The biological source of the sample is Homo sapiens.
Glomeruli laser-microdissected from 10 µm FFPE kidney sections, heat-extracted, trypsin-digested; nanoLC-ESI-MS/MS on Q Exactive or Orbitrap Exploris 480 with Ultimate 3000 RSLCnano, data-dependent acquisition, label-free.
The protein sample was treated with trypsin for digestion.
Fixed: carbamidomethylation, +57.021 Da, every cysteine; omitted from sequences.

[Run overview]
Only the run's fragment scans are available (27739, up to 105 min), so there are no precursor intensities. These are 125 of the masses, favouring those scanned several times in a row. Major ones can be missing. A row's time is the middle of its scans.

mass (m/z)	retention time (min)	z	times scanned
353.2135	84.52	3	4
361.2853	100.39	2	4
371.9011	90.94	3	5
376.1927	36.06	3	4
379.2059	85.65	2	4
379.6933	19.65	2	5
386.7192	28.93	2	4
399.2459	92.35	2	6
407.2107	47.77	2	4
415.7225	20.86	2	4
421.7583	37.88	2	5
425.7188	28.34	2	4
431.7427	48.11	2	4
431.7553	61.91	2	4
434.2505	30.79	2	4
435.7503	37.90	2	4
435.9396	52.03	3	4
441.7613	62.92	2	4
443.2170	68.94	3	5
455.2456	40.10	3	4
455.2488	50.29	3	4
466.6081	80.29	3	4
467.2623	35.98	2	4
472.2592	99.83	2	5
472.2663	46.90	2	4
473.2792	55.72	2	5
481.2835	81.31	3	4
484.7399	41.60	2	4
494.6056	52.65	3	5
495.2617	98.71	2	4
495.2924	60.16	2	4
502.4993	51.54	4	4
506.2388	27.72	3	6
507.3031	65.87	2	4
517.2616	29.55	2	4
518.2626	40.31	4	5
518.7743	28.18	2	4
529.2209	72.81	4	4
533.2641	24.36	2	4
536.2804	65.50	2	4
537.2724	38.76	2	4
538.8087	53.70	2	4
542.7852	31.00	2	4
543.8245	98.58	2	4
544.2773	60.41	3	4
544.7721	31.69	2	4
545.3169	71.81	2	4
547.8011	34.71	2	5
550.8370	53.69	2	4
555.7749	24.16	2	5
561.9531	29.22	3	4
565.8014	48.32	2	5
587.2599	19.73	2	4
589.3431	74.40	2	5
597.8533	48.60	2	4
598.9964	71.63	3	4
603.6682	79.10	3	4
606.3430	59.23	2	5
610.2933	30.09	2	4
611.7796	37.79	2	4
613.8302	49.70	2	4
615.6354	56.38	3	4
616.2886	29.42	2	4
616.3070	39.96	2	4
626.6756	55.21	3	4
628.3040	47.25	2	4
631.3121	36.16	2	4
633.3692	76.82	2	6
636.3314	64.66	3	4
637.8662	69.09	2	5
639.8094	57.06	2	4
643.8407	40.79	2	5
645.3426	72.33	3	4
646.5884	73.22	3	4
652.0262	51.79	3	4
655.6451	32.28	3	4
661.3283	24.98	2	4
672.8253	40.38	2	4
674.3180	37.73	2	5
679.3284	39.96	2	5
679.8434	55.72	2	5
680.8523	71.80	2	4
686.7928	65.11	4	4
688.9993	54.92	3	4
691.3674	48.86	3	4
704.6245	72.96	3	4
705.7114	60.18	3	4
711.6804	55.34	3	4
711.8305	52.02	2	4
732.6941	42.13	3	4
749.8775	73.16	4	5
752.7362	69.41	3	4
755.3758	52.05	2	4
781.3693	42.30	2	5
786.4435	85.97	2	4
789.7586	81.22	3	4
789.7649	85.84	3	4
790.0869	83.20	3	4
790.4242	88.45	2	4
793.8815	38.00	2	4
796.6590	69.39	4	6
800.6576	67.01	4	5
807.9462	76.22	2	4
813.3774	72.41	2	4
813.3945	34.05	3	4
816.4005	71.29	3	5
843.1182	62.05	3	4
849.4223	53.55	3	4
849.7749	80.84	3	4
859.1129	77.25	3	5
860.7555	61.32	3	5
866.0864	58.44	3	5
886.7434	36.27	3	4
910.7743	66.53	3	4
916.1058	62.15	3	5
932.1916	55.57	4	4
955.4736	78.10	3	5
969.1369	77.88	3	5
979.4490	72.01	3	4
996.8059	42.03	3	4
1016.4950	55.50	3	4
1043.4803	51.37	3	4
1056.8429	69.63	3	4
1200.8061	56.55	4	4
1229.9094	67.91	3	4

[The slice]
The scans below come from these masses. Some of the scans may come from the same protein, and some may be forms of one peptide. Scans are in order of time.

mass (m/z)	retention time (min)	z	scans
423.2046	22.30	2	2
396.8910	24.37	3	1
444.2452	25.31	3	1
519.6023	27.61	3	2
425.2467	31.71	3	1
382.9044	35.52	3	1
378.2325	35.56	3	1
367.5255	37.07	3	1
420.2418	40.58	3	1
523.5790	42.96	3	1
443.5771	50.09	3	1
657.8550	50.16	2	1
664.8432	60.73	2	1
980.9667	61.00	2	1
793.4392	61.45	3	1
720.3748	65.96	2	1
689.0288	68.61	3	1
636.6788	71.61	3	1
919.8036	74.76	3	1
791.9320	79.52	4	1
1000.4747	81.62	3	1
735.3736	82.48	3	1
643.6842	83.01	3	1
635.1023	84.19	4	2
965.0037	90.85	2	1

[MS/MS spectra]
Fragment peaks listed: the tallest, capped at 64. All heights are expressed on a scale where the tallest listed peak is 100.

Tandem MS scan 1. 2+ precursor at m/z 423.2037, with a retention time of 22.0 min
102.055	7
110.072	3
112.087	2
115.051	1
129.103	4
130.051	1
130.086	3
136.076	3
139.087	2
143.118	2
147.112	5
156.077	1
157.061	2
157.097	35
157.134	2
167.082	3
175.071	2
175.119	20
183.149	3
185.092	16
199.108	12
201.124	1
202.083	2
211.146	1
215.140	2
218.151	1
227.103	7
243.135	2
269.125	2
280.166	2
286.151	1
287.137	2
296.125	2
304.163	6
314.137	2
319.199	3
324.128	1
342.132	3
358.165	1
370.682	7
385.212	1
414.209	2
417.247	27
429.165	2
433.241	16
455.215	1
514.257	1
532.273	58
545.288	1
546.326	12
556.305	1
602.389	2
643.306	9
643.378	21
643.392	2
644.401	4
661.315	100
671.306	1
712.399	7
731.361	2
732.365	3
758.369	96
ID: SPEDLER - 0.99
From: Glucose-6-phosphate isomerase (GPI, P06744) (or a close relative)
Marked peaks: 661.315 y5 | 758.369 y6 | 532.273 y4 | 157.097 a2 | 417.247 y3 | 175.119 y1 | 185.092 b2 | 199.108 int(PE-CO) | 643.306 y5-H2O | 227.103 int(PE) | 102.055 immonium E | 370.682 y6-H2O(2+) | 304.163 y2 | 342.132 int(PED) | 167.082 b2-H2O | 296.125 b3-H2O | 287.137 y2-NH3 | 215.140 int(LE-CO) | 112.087 immonium R-NH3 | 243.135 int(LE) | 314.137 b3 | 429.165 b4 | 286.151 y2-H2O | 455.215 int(PEDL)

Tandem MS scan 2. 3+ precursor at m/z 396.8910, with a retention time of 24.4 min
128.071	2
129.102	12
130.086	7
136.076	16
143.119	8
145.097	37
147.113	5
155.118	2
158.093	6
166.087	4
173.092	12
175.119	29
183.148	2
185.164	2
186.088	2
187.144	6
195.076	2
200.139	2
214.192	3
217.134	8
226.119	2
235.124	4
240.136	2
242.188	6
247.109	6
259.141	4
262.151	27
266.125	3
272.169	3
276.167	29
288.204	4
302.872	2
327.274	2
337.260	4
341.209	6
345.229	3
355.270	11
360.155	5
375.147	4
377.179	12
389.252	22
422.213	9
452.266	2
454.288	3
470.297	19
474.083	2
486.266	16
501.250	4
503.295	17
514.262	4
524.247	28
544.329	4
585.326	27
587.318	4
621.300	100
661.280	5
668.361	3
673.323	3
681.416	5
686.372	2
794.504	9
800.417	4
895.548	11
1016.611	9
ID: K(+14.02)VIDDTNITR - 0.85; else something unlisted - 0.15
From: Keratin, type I cytoskeletal 18 (KRT18, P05783) (or a close relative)
Marked peaks: 175.119 y1 | 276.167 y2 | 585.326 b5 | 389.252 y3 | 470.297 b4 | 503.295 y4 | 486.266 y4-NH3 | 355.270 b3 | 242.188 b2 | 158.093 y1-NH3 | 587.318 y5-NH3 | 259.141 y2-NH3 | 800.417 b7 | 337.260 b3-H2O | 668.361 b6-H2O | 214.192 a2 | 686.372 b6 | 327.274 a3

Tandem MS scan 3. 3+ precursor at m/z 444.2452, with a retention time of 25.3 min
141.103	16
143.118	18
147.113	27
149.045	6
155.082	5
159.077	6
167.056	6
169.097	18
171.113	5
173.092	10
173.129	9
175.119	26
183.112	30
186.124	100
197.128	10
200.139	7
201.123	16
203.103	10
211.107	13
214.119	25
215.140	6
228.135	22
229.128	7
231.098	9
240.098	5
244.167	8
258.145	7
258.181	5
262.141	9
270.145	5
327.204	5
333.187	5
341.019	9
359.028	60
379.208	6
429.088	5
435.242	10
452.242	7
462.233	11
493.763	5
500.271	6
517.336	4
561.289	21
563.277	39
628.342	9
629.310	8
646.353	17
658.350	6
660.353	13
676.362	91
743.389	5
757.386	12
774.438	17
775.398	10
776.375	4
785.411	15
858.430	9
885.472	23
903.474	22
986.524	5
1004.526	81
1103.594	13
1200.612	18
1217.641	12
ID: no peptide assigned

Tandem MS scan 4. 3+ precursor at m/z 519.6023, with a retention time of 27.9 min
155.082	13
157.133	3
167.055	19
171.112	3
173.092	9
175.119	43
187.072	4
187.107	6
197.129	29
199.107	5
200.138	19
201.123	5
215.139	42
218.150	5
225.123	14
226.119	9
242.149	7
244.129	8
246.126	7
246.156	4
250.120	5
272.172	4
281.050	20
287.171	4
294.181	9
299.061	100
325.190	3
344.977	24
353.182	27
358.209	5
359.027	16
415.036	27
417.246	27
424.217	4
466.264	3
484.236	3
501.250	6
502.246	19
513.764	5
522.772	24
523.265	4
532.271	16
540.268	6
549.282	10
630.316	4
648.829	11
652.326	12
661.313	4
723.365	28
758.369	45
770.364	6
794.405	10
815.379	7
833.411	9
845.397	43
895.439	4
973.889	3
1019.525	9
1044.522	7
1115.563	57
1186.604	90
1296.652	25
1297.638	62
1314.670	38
Relative to scan 1, this peptide measures about 711.39 Da heavier. Recurring here: that scan's y1, y3, y4, y5 and y6.
ID: ELQAAGK(+14.02)SPEDLER - 0.90
From: Glucose-6-phosphate isomerase (GPI, P06744)
Marked peaks: 1186.604 y11 | 1297.638 y12-NH3 | 1115.563 y10 | 758.369 y6 | 845.397 y7 | 175.119 y1 | 215.139 a2 | 1314.670 y12 | 417.246 y3 | 353.182 b3-H2O | 1296.652 y12-H2O | 522.772 y9(2+) | 200.138 int(GK(+14.02)) | 532.271 y4 | 225.123 b2-H2O | 648.829 y12-H2O(2+) | 549.282 y10-H2O(2+) | 242.149 int(LQ) | 1044.522 y9 | 513.764 y9-H2O(2+) | 358.209 int(AGK(+14.02)S) | 287.171 int(GK(+14.02)S) | 661.313 y5 | 424.217 b4-H2O

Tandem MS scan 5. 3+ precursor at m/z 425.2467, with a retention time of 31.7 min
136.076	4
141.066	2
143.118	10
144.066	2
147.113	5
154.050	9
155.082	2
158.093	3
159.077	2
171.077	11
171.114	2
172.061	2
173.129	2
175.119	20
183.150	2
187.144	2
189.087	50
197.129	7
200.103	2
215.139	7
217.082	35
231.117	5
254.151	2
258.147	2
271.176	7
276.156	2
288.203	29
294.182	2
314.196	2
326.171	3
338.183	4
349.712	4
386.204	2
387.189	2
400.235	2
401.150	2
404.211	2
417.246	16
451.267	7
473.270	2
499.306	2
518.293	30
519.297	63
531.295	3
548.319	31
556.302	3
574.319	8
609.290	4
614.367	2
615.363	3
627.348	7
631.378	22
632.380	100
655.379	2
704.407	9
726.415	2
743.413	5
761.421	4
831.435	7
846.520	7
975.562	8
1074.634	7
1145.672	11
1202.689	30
ID: AGAVEK(+14.02)GVPLYR - 0.90
From: Alpha-enolase (ENO1, P06733)
Marked peaks: 548.319 y4 | 1202.689 y11 | 175.119 y1 | 1145.672 y10 | 704.407 y6 | 975.562 y8 | 846.520 y7 | 1074.634 y9 | 451.267 y3 | 627.348 b7 | 136.076 immonium Y | 338.183 y2 | 158.093 y1-NH3 | 531.295 y4-NH3 | 726.415 b8 | 254.151 int(GVP) | 200.103 b3

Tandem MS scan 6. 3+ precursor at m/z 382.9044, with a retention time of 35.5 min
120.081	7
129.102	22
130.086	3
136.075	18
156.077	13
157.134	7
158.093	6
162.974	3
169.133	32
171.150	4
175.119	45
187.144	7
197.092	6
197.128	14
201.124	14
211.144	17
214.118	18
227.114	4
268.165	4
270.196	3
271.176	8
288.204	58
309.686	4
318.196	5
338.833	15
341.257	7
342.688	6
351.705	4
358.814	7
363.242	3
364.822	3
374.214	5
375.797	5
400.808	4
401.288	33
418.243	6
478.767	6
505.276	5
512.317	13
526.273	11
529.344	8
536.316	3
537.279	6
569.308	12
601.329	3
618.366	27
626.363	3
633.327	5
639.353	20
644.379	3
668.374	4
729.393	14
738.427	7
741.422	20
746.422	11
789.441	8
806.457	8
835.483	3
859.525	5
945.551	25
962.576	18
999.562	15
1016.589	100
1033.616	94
ID: LAK(+28.03)YNQLLR - 0.90
From: Alpha-enolase (ENO1, P06733)
Marked peaks: 1016.589 y8-NH3 | 1033.616 y8 | 288.204 y2 | 175.119 y1 | 401.288 y3 | 618.366 b5 | 945.551 y7-NH3 | 136.075 immonium Y | 962.576 y7 | 729.393 b6-NH3 | 512.317 y4-NH3 | 746.422 b6 | 271.176 y2-NH3 | 789.441 y6-NH3 | 806.457 y6 | 529.344 y4 | 157.134 a2 | 341.257 b3 | 158.093 y1-NH3 | 505.276 int(AK(+28.03)YN) | 309.686 b5(2+) | 601.329 b5-NH3 | 626.363 y5-NH3

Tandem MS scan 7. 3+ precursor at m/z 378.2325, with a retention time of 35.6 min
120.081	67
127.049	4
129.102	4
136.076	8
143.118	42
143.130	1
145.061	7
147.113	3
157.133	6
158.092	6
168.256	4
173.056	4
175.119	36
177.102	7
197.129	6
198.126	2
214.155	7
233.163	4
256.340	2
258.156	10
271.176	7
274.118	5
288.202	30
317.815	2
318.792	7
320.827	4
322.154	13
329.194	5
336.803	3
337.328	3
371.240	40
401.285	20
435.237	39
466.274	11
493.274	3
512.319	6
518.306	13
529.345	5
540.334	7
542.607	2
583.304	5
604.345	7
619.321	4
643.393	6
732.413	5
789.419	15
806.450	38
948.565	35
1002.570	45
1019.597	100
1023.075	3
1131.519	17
Compared with scan 6, the neutral mass is about 14.02 Da lighter. The peaks in common include scan 6's y1, y2, y3, y4 and y6. Moved by the same mass: scan 6's b5 to 604.345, y7 to 948.565, y8 to 1019.597.
ID: LAK(+14.02)YNQLLR - 0.90
From: Alpha-enolase (ENO1, P06733)
Marked peaks: 1019.597 y8 | 1002.570 y8-NH3 | 806.450 y6 | 175.119 y1 | 948.565 y7 | 288.202 y2 | 401.285 y3 | 789.419 y6-NH3 | 466.274 y7-NH3(2+) | 136.076 immonium Y | 271.176 y2-NH3 | 604.345 b5 | 214.155 int(AK(+14.02)) | 512.319 y4-NH3 | 158.092 y1-NH3 | 157.133 a2 | 643.393 y5 | 529.345 y4

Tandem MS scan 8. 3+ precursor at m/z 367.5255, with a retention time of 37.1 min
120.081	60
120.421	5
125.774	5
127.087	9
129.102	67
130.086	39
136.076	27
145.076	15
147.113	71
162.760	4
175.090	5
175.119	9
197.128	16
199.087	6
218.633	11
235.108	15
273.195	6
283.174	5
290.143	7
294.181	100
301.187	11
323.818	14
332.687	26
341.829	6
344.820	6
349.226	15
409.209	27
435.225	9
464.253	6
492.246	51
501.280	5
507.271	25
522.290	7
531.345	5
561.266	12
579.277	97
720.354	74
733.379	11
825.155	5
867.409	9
ID: SGK(+28.03)YDLDFK - 0.85; else something unlisted - 0.15
From: Alpha-enolase (ENO1, P06733)
Marked peaks: 294.181 y2 | 579.277 b5 | 147.113 y1 | 129.102 y1-H2O | 120.081 immonium F | 492.246 int(GK(+28.03)YD) | 130.086 y1-NH3 | 136.076 immonium Y | 409.209 y3 | 507.271 y8(2+) | 561.266 b5-H2O | 301.187 b3 | 435.225 int(K(+28.03)YD) | 290.143 b5(2+) | 522.290 y4 | 464.253 b4 | 273.195 a3 | 283.174 b3-H2O

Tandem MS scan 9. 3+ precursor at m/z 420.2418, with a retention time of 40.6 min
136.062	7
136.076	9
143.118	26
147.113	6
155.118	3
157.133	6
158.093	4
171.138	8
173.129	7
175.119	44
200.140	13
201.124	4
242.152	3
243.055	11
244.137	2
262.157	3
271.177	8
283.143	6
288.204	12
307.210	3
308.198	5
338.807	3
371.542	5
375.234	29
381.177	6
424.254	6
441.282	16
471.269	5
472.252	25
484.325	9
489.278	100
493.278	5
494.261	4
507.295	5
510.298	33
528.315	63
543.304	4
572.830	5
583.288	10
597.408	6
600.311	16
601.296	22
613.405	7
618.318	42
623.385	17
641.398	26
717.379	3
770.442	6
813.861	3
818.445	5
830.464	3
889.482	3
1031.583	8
ID: NLK(+14.02)ASLENSLR - 0.85; else something unlisted - 0.15
From: Keratin, type I cytoskeletal 18 (KRT18, P05783) (or a close relative)
Marked peaks: 489.278 y4 | 528.315 b5 | 175.119 y1 | 618.318 y5 | 510.298 b5-H2O | 375.234 y3 | 641.398 b6 | 472.252 y4-NH3 | 601.296 y5-NH3 | 623.385 b6-H2O | 600.311 y5-H2O | 441.282 b4 | 200.140 a2 | 288.204 y2 | 1031.583 y9 | 271.177 y2-NH3 | 173.129 int(SL-CO) | 613.405 a6 | 424.254 b4-NH3 | 770.442 b7 | 471.269 y4-H2O | 818.445 y7 | 507.295 y9-H2O(2+) | 201.124 int(SL) | 158.093 y1-NH3 | 889.482 y8

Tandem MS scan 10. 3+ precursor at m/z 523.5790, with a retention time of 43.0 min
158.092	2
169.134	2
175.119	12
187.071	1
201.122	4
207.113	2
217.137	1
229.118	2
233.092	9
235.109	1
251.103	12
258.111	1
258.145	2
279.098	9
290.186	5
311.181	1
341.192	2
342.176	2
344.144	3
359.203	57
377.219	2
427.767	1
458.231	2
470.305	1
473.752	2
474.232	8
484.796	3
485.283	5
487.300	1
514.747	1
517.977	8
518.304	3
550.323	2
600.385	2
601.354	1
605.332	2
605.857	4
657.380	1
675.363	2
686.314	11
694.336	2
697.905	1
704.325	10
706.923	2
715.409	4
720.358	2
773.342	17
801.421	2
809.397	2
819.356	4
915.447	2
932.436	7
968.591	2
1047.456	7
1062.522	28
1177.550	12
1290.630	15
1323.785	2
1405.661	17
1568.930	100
ID: YDLDFK(+14.02)SPDDPSR - 0.90
From: Alpha-enolase (ENO1, P06733)
Marked peaks: 359.203 y3 | 1062.522 y9 | 773.342 y7 | 1405.661 y12 | 1290.630 y11 | 251.103 a2 | 175.119 y1 | 1177.550 y10 | 686.314 y6 | 279.098 b2 | 474.232 y4 | 290.186 int(FK(+14.02)) | 201.122 int(DL-CO) | 344.144 int(DLD) | 342.176 y3-NH3 | 229.118 int(DL) | 458.231 y8(2+) | 158.092 y1-NH3 | 915.447 y8 | 341.192 y3-H2O | 377.219 int(FK(+14.02)S)

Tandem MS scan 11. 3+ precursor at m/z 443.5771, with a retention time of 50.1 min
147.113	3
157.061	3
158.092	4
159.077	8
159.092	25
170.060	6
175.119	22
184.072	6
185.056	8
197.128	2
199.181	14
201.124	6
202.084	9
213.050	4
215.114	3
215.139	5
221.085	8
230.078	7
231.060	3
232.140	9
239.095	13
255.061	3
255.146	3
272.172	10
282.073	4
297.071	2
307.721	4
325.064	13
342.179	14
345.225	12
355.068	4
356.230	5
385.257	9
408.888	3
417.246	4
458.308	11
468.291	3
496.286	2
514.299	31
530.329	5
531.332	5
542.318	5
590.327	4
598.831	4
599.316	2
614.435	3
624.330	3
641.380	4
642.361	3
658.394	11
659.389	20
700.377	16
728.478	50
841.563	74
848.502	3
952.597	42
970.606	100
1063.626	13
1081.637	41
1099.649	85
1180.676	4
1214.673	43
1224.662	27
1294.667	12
ID: NDEELNK(+28.03)LLGR - 0.90
From: Histone H2A type 1-C (H2AC6, Q93077) (or a close relative)
Marked peaks: 970.606 y8 | 1099.649 y9 | 841.563 y7 | 728.478 y6 | 1214.673 y10 | 952.597 y8-H2O | 1081.637 y9-H2O | 175.119 y1 | 345.225 y3 | 458.308 y4 | 232.140 y2 | 202.084 a2 | 230.078 b2 | 356.230 y6-NH3(2+) | 213.050 b2-NH3 | 158.092 y1-NH3 | 598.831 y10-H2O(2+) | 307.721 y5(2+) | 215.114 y2-NH3 | 614.435 y5

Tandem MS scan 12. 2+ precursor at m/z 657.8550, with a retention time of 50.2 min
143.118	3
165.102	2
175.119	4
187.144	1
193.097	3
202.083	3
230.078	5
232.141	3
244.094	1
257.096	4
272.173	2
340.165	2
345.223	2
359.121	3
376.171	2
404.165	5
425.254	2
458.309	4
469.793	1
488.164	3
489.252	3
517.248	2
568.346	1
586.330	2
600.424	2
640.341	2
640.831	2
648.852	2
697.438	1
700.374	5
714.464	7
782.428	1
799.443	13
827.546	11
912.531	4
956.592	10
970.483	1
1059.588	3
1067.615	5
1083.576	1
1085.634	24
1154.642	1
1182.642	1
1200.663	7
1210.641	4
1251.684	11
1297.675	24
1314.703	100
Relative to scan 11, this peptide measures about 14.01 Da lighter. Shared peaks include scan 11's b2, y1, y2, y3 and y4. Shifted by that mass: scan 11's y5 to 600.424, y6 to 714.464, y7 to 827.546, y8 to 956.592, y9 to 1085.634.
ID: NDEELNK(+14.02)LLGR - 0.90
From: Histone H2A type 1-C (H2AC6, Q93077) (or a close relative)
Marked peaks: 1314.703 precursor | 1085.634 y9 | 827.546 y7 | 956.592 y8 | 1200.663 y10 | 714.464 y6 | 1067.615 y9-H2O | 230.078 b2 | 175.119 y1 | 458.309 y4 | 232.141 y2 | 359.121 b3 | 488.164 b4 | 202.083 a2 | 648.852 precursor-H2O(2+) | 600.424 y5 | 345.223 y3 | 469.793 y8-H2O(2+) | 1083.576 b9 | 1182.642 y10-H2O | 970.483 b8 | 697.438 y6-NH3

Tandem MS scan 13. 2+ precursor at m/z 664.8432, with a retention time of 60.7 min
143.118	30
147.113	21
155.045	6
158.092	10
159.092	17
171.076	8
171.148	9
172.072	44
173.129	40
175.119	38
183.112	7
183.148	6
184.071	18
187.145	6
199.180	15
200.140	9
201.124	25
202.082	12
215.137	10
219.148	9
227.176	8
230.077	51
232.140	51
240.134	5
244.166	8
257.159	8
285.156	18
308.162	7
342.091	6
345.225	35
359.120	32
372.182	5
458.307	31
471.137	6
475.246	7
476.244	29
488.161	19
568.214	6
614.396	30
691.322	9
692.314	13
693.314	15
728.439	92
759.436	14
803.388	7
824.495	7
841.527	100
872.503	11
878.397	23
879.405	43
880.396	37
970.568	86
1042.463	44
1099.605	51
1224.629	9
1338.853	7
The same neutral mass as scan 11, at another charge, but 11 min later. A modification may sit on another residue here, which would move the fragments between the two sites. The peaks in common include that scan's b2, y1, y2, y3 and y4.
ID: NDEELNK(+27.99)LLGR - 0.90
From: Histone H2A type 1-C (H2AC6, Q93077) (or a close relative)
Marked peaks: 841.527 y7 | 728.439 y6 | 970.568 y8 | 232.140 y2 | 1099.605 y9 | 230.077 b2 | 175.119 y1 | 345.225 y3 | 359.120 b3 | 458.307 y4 | 614.396 y5 | 488.161 b4 | 199.180 int(LL-CO) | 202.082 a2 | 158.092 y1-NH3 | 227.176 int(LL) | 824.495 y7-NH3 | 342.091 b3-NH3 | 471.137 b4-NH3

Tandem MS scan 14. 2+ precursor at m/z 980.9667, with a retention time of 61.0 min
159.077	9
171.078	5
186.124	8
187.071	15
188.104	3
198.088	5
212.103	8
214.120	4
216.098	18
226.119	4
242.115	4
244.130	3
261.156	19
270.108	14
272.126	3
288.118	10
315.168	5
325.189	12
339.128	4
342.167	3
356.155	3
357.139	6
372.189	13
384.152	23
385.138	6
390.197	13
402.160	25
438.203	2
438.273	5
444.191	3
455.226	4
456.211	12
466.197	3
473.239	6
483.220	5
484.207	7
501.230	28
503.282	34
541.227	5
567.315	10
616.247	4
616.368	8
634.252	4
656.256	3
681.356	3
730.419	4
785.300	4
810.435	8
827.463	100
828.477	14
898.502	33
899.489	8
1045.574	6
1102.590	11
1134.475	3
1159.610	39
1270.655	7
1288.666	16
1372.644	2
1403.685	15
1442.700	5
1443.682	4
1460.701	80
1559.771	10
ID: DATNVGDEGGFAPNILENK - 0.99
From: Alpha-enolase (ENO1, P06733)
Marked peaks: 827.463 y7 | 1460.701 y14 | 1159.610 y11 | 503.282 y4 | 898.502 y8 | 501.230 b5 | 402.160 b4 | 384.152 b4-H2O | 261.156 y2 | 216.098 int(TN) | 1288.666 y12 | 187.071 b2 | 1403.685 y13 | 270.108 b3-H2O | 372.189 y3-H2O | 390.197 y3 | 325.189 int(PNI) | 1102.590 y10 | 288.118 b3 | 1559.771 y15 | 567.315 int(PNILE) | 159.077 a2 | 212.103 int(PN) | 810.435 y7-NH3 | 616.368 y5 | 186.124 int(NV-CO) | 484.207 b5-NH3 | 1270.655 y12-H2O | 1045.574 y9 | 473.239 a5 | 385.138 b4-NH3 | 198.088 int(TN-H2O) | 541.227 b6-NH3 | 483.220 b5-H2O | 438.273 int(PNIL) | 315.168 int(TNV) | 1442.700 y14-H2O | 785.300 b8-NH3 | 214.120 int(NV) | 1443.682 y14-NH3 | 656.256 b7-NH3 | 1134.475 b12 | 188.104 int(TN-CO) | 244.130 y2-NH3 | 272.126 int(VGD) | 681.356 int(PNILEN)

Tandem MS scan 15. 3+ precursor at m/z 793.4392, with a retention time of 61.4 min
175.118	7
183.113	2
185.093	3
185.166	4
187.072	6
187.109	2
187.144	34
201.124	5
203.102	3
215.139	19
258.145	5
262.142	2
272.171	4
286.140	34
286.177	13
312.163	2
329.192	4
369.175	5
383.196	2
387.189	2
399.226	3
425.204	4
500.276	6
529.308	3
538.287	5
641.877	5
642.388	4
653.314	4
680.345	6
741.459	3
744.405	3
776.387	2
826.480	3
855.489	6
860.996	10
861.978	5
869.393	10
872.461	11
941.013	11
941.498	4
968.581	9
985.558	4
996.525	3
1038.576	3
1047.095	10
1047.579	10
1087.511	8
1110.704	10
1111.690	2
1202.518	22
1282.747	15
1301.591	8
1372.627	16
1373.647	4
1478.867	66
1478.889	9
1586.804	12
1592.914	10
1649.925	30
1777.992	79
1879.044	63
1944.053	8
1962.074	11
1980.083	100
ID: ADVLTTGAGNPVGDK(+14.02)LNVITVGPR - 0.90
From: Catalase (CAT, P04040)
Marked peaks: 1980.083 y20 | 1777.992 y18 | 1478.867 y14 | 1879.044 y19 | 187.144 int(LT-CO) | 286.140 b3 | 1649.925 y16 | 215.139 int(LT) | 1282.747 y12 | 1962.074 y20-H2O | 860.996 y17(2+) | 1047.095 y21(2+) | 1110.704 y10 | 1592.914 y15 | 968.581 y9 | 175.118 y1 | 855.489 y8 | 187.072 b2 | 500.276 b5 | 258.145 a3 | 201.124 int(TV) | 369.175 int(PVGD) | 641.877 y12(2+) | 329.192 y3 | 642.388 y6 | 272.171 y2 | 529.308 y5 | 185.093 int(TT-H2O) | 399.226 b4 | 741.459 y7 | 203.102 int(TT) | 1038.576 y21-NH3(2+) | 312.163 y3-NH3 | 183.113 int(TV-H2O)

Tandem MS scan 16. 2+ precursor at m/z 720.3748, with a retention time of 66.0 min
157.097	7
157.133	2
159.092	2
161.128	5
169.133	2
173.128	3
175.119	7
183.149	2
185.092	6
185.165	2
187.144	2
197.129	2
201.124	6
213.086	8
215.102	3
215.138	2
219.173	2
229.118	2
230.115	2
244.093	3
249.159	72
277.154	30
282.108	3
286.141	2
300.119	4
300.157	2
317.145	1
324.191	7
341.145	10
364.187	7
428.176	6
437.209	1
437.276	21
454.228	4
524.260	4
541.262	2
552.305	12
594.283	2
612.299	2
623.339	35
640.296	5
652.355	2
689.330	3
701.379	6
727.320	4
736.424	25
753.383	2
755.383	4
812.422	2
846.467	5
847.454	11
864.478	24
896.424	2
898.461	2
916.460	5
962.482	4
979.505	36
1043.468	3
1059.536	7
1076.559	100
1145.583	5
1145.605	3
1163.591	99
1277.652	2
ID: none found

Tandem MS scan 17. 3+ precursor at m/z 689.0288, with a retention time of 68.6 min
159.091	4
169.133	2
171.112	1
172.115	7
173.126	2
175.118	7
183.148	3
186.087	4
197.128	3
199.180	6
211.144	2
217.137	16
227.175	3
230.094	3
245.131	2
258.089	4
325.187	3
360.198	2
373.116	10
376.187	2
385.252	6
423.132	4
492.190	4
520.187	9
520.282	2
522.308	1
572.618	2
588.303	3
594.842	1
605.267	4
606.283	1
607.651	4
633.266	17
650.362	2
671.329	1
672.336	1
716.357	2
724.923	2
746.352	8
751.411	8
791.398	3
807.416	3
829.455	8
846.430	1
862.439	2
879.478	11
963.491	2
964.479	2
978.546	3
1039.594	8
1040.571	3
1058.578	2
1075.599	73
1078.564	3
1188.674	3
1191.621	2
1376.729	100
ID: MIPCDFLIPVQTQHPIR - 0.99
From: Glucose-6-phosphate isomerase (GPI, P06744)
Marked peaks: 1075.599 y9 | 633.266 int(PCDFL) | 217.137 a2 | 879.478 y7 | 373.116 int(PCD) | 746.352 int(PCDFLI) | 751.411 y6 | 175.118 y1 | 385.252 y3 | 423.132 int(CDF) | 607.651 y15(3+) | 1188.674 y10 | 978.546 y8 | 325.187 int(PVQ) | 650.362 y5 | 245.131 b2 | 862.439 y14(2+) | 1058.578 y9-NH3 | 376.187 int(DFL) | 724.923 y12(2+) | 594.842 y10(2+) | 522.308 y4

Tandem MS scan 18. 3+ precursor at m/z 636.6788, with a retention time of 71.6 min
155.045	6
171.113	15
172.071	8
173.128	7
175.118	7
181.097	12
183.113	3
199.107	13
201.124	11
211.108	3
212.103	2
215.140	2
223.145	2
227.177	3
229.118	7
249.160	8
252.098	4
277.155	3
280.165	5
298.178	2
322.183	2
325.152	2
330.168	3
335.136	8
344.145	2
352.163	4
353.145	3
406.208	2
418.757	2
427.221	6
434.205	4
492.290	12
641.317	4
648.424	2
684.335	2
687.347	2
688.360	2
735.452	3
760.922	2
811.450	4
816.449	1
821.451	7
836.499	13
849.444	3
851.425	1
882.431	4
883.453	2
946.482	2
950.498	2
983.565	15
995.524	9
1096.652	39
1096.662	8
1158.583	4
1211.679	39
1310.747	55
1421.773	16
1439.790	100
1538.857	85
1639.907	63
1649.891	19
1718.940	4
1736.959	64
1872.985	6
ID: GNPTVEVDLFTSK(+28.03)GLFR - 0.90
From: Alpha-enolase (ENO1, P06733)
Marked peaks: 1439.790 y12 | 1538.857 y13 | 1736.959 y15 | 1639.907 y14 | 1310.747 y11 | 1096.652 y9 | 1211.679 y10 | 1421.773 y12-H2O | 171.113 int(GL) | 983.565 y8 | 836.499 y7 | 199.107 int(PT) | 492.290 y4 | 181.097 int(PT-H2O) | 201.124 int(TV) | 172.071 b2 | 229.118 int(VE) | 175.118 y1 | 173.128 int(TV-CO) | 155.045 b2-NH3 | 427.221 int(PTVE) | 280.165 int(PTV-H2O) | 811.450 y14-H2O(2+) | 641.317 int(PTVEVD) | 252.098 b3-NH3 | 1718.940 y15-H2O | 352.163 b4-H2O | 735.452 y6 | 183.113 int(TV-H2O) | 211.108 int(VE-H2O) | 353.145 b4-NH3 | 330.168 int(TVE) | 418.757 y7(2+) | 344.145 int(EVD) | 760.922 y13-H2O(2+) | 648.424 y5 | 298.178 int(PTV) | 212.103 int(NP)

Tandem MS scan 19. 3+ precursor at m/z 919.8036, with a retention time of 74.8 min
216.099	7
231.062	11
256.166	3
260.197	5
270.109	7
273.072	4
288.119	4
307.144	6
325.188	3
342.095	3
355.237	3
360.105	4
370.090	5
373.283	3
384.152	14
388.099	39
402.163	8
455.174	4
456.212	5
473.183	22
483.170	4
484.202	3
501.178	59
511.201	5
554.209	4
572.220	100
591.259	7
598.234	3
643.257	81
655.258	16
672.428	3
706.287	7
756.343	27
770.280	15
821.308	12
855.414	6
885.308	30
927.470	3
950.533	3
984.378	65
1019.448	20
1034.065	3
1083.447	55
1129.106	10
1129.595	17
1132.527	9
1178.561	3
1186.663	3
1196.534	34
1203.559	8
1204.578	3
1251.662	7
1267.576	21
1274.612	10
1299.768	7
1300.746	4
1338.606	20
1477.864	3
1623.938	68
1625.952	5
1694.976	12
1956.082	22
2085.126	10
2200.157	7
Compared with scan 14, the neutral mass is about 796.47 Da heavier. Recurring here: that scan's b3 and b4. Shifted by that mass: scan 14's y3 to 1186.663 (y10 here), y4 to 1299.768 (y11 here), y7 to 1623.938 (y14 here), y8 to 1694.976 (y15 here), y11 to 1956.082 (y18 here).
ID: DATNVGDEGGFAPNILENK(+14.02)EGLELLK - 0.60; else DATNVGDEGGFAPNILE(+14.02)NKEGLELLK - 0.15; else DATNVGDEGGFAPNILENKE(+14.02)GLELLK - 0.15
Too few site-determining ions to place the modification firmly.
From: Alpha-enolase (ENO1, P06733)
Marked peaks for the leading candidate: 1623.938 y14 | 1956.082 y18 | 655.258 b7-H2O | 384.152 b4-H2O | 1694.976 y15 | 1129.106 y21(2+) | 2085.126 y19 | 402.163 b4 | 1299.768 y11 | 2200.157 y20 | 270.109 b3-H2O | 260.197 y2 | 288.119 b3 | 484.202 b5-NH3 | 1186.663 y10 | 373.283 y3 | 325.188 int(PNI) | 1034.065 y19-H2O(2+) | 672.428 y6

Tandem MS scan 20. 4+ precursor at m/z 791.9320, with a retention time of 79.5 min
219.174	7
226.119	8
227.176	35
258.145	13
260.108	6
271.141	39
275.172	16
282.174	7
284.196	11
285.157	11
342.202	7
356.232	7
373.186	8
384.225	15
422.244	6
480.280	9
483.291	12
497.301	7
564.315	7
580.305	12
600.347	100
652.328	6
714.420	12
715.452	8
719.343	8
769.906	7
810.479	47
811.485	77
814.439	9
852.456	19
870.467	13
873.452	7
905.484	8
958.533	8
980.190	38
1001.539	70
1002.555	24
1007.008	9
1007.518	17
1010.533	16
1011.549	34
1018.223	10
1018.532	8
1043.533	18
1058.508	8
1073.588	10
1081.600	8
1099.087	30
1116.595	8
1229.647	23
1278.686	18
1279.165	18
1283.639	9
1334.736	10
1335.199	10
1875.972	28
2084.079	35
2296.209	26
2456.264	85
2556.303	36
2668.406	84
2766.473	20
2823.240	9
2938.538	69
ID: LLGNVLVCVLAHHFGK(+14.02)E(+14.02)FTPPVQAAYQK - 0.80; else something unlisted - 0.20
From: Hemoglobin subunit beta (HBB, P68871) (or a close relative), if the peptide is right
Marked peaks: 2456.264 y21 | 2668.406 y23 | 1001.539 y9 | 2938.538 y26 | 271.141 int(GNV) | 980.190 y26(3+) | 227.176 b2 | 2084.079 y18 | 1099.087 y19(2+) | 1875.972 y16 | 2296.209 y20 | 852.456 y22(3+) | 1007.518 y17(2+) isotope | 275.172 y2 | 384.225 int(LGNV) | 258.145 y2-NH3 | 580.305 y5 | 285.157 int(LGN) | 284.196 b3 | 1073.588 b19-H2O(2+) | 1007.008 y17(2+) | 480.280 b5-NH3 | 958.533 b17(2+) | 497.301 b5 | 564.315 int(PPVQAA) | 260.108 int(VC)

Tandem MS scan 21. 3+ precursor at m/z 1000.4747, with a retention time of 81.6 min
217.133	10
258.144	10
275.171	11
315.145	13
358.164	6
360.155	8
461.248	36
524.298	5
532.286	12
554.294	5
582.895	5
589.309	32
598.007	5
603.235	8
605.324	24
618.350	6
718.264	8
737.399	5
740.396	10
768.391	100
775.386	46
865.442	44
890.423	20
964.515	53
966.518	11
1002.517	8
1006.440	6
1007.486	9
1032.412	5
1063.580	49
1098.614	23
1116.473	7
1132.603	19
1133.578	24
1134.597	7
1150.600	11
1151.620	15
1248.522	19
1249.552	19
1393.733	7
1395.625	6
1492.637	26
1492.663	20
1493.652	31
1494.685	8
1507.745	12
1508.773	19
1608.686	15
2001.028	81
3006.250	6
ID: SFIK(+14.02)DYPVVSIEDPFDQDDWGAWQK - 0.75; else SFIKD(+14.02)YPVVSIEDPFDQDDWGAWQK - 0.10; else something unlisted - 0.15
Too few site-determining ions to place the modification firmly.
From: Alpha-enolase (ENO1, P06733)
Marked peaks for the leading candidate: 768.391 b6 | 964.515 b8 | 1063.580 b9 | 775.386 y6 | 865.442 b7 | 461.248 y3 | 589.309 y5 | 1493.652 y12 isotope | 1492.637 y12 | 1133.578 b10-NH3 | 605.324 b5 | 890.423 y7 | 1132.603 b10-H2O | 1248.522 y10 | 315.145 int(WQ) | 532.286 y4 | 1507.745 b13 | 1150.600 b10 | 275.171 y2 | 258.144 y2-NH3 | 740.396 a6 | 718.264 int(PFDQDD) | 603.235 int(PFDQD) | 360.155 int(DPF) | 1116.473 y9-NH3

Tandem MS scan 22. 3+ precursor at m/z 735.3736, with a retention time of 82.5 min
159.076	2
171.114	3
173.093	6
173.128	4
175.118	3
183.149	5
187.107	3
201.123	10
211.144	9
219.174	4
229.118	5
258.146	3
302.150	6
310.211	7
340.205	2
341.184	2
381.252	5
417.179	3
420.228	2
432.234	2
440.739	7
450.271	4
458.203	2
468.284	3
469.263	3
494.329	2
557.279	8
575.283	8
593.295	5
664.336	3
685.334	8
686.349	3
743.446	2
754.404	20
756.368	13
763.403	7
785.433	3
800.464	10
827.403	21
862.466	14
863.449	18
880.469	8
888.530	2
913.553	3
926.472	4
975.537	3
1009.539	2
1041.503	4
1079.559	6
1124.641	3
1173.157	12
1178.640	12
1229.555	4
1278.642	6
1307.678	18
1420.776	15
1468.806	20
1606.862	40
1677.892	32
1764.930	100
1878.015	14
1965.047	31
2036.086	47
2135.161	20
ID: no confident match

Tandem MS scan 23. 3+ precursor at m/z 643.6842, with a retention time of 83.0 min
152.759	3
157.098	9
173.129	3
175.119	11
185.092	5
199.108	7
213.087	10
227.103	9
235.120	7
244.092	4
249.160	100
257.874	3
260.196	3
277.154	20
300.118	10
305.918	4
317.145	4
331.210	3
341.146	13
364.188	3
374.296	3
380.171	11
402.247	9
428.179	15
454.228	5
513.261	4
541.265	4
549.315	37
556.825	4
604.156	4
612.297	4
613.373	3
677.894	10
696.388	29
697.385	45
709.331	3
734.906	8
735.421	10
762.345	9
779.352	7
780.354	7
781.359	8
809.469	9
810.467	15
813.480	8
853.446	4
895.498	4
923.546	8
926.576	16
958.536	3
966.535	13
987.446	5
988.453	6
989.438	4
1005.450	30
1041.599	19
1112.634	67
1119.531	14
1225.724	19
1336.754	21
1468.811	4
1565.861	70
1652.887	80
ID: YISPDQLADLYK(+28.03)SFIK - 0.85; else something unlisted - 0.15
From: Alpha-enolase (ENO1, P06733)
Marked peaks: 249.160 a2 | 1652.887 y14 | 1565.861 y13 | 1112.634 y9 | 1336.754 y11-NH3 | 277.154 b2 | 1225.724 y10 | 1041.599 y8 | 926.576 y7 | 428.179 int(SPDQ) | 341.146 int(PDQ) | 300.118 int(SPD) | 213.087 int(PD) | 157.098 int(SP-CO) | 734.906 y12(2+) | 813.480 y6 | 185.092 int(SP) | 454.228 int(PDQL) | 244.092 int(DQ) | 556.825 y9(2+) | 1468.811 y12 | 613.373 y10(2+) | 364.188 b3 | 260.196 y2

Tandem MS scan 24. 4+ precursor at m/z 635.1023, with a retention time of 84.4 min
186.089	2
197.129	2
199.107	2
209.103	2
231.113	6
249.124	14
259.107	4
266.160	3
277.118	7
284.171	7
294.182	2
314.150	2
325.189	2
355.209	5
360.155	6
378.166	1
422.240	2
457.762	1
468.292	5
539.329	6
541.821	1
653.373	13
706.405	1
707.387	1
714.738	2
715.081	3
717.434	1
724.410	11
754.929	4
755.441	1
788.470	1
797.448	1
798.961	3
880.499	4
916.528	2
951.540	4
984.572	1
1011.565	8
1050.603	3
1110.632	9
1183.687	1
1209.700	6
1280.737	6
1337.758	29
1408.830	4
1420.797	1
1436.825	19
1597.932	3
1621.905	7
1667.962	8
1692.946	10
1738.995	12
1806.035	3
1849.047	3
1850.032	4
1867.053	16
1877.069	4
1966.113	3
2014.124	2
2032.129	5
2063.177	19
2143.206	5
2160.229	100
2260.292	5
ID: EFTPPVQAAYQK(+28.03)VVAGVANALAHK - 0.85; else something unlisted - 0.15
From: Hemoglobin subunit beta (HBB, P68871) (or a close relative)
Marked peaks: 2160.229 y21 | 2063.177 y20 | 1867.053 y18 | 249.124 a2 | 653.373 y6 | 1738.995 y17 | 724.410 y7 | 1667.962 y16 | 277.118 b2 | 284.171 y2 | 360.155 b3-H2O | 539.329 y5 | 2143.206 y21-NH3 | 468.292 y4 | 355.209 y3 | 1850.032 y18-NH3 | 951.540 y10 | 259.107 b2-H2O | 880.499 y9 | 1966.113 y19 | 266.160 y2-H2O | 1050.603 y11 | 798.961 y15(2+) | 325.189 int(PVQ) | 199.107 int(TP) | 294.182 int(PPV) | 209.103 int(AH) | 197.129 int(PV) | 422.240 int(PPVQ) | 707.387 y7-NH3 | 378.166 b3 | 717.434 y14(2+)

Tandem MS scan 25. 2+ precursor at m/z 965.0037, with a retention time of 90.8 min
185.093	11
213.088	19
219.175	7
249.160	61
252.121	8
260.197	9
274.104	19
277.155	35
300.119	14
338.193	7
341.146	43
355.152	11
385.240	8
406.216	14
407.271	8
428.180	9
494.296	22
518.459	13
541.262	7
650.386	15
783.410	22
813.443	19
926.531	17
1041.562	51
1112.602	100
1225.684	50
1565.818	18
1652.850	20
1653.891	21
ID: YISPDQLADLYK(+27.99)SFIK - 0.90
From: Alpha-enolase (ENO1, P06733)
Marked peaks: 1112.602 y9 | 249.160 a2 | 1041.562 y8 | 1225.684 y10 | 341.146 int(PDQ) | 277.155 b2 | 494.296 y4 | 783.410 y13(2+) | 1652.850 y14 | 213.088 int(PD) | 813.443 y6 | 1565.818 y13 | 926.531 y7 | 650.386 y5 | 300.119 int(SPD) | 185.093 int(SP) | 428.180 int(SPDQ) | 260.197 y2 | 407.271 y3

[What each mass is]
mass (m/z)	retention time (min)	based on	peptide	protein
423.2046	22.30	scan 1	SPEDLER	GPI (or a close relative)
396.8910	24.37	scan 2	K(+14.02)VIDDTNITR	KRT18 (or a close relative)
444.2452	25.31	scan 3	unlabelled	-
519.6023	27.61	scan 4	ELQAAGK(+14.02)SPEDLER	GPI
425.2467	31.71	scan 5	AGAVEK(+14.02)GVPLYR	ENO1
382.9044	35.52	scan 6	LAK(+28.03)YNQLLR	ENO1
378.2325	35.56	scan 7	LAK(+14.02)YNQLLR	ENO1
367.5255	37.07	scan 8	SGK(+28.03)YDLDFK	ENO1
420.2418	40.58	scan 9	NLK(+14.02)ASLENSLR	KRT18 (or a close relative)
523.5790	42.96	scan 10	YDLDFK(+14.02)SPDDPSR	ENO1
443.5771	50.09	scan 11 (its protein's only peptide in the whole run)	NDEELNK(+28.03)LLGR	H2AC6 (or a close relative) (rests on one peptide)
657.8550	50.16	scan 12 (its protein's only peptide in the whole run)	NDEELNK(+14.02)LLGR	H2AC6 (or a close relative) (rests on one peptide)
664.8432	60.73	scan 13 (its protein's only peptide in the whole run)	NDEELNK(+27.99)LLGR	H2AC6 (or a close relative) (rests on one peptide)
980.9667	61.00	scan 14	DATNVGDEGGFAPNILENK	ENO1
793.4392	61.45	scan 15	ADVLTTGAGNPVGDK(+14.02)LNVITVGPR	CAT
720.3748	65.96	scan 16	unlabelled	-
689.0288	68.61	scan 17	MIPCDFLIPVQTQHPIR	GPI
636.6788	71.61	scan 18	GNPTVEVDLFTSK(+28.03)GLFR	ENO1
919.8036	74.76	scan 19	DATNVGDEGGFAPNILENK(+14.02)EGLELLK (site uncertain)	ENO1
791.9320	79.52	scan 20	LLGNVLVCVLAHHFGK(+14.02)E(+14.02)FTPPVQAAYQK (uncertain)	HBB (or a close relative), if the peptide is right
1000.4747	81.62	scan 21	SFIK(+14.02)DYPVVSIEDPFDQDDWGAWQK (site uncertain)	ENO1
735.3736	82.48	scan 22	unlabelled	-
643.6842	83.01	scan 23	YISPDQLADLYK(+28.03)SFIK	ENO1
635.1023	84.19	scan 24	EFTPPVQAAYQK(+28.03)VVAGVANALAHK	HBB (or a close relative)
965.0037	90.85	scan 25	YISPDQLADLYK(+27.99)SFIK	ENO1

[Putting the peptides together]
- Scans 1, 4 and 17: 3 peptides of Glucose-6-phosphate isomerase (GPI, P06744). These scans cover residues 401-417 and 448-461 of its 558 residues. 1 of the peptides could also come from a close relative.
- Scans 2 and 9: 2 peptides of Keratin, type I cytoskeletal 18 (KRT18, P05783). These scans cover residues 187-196 and 315-325 of its 430 residues.
- Scans 5, 6, 7, 8, 10, 14, 18, 19, 21, 23 and 25: 9 peptides of Alpha-enolase (ENO1, P06733). These scans cover residues 16-32, 121-132, 203-228, 254-306 and 404-412 of its 434 residues.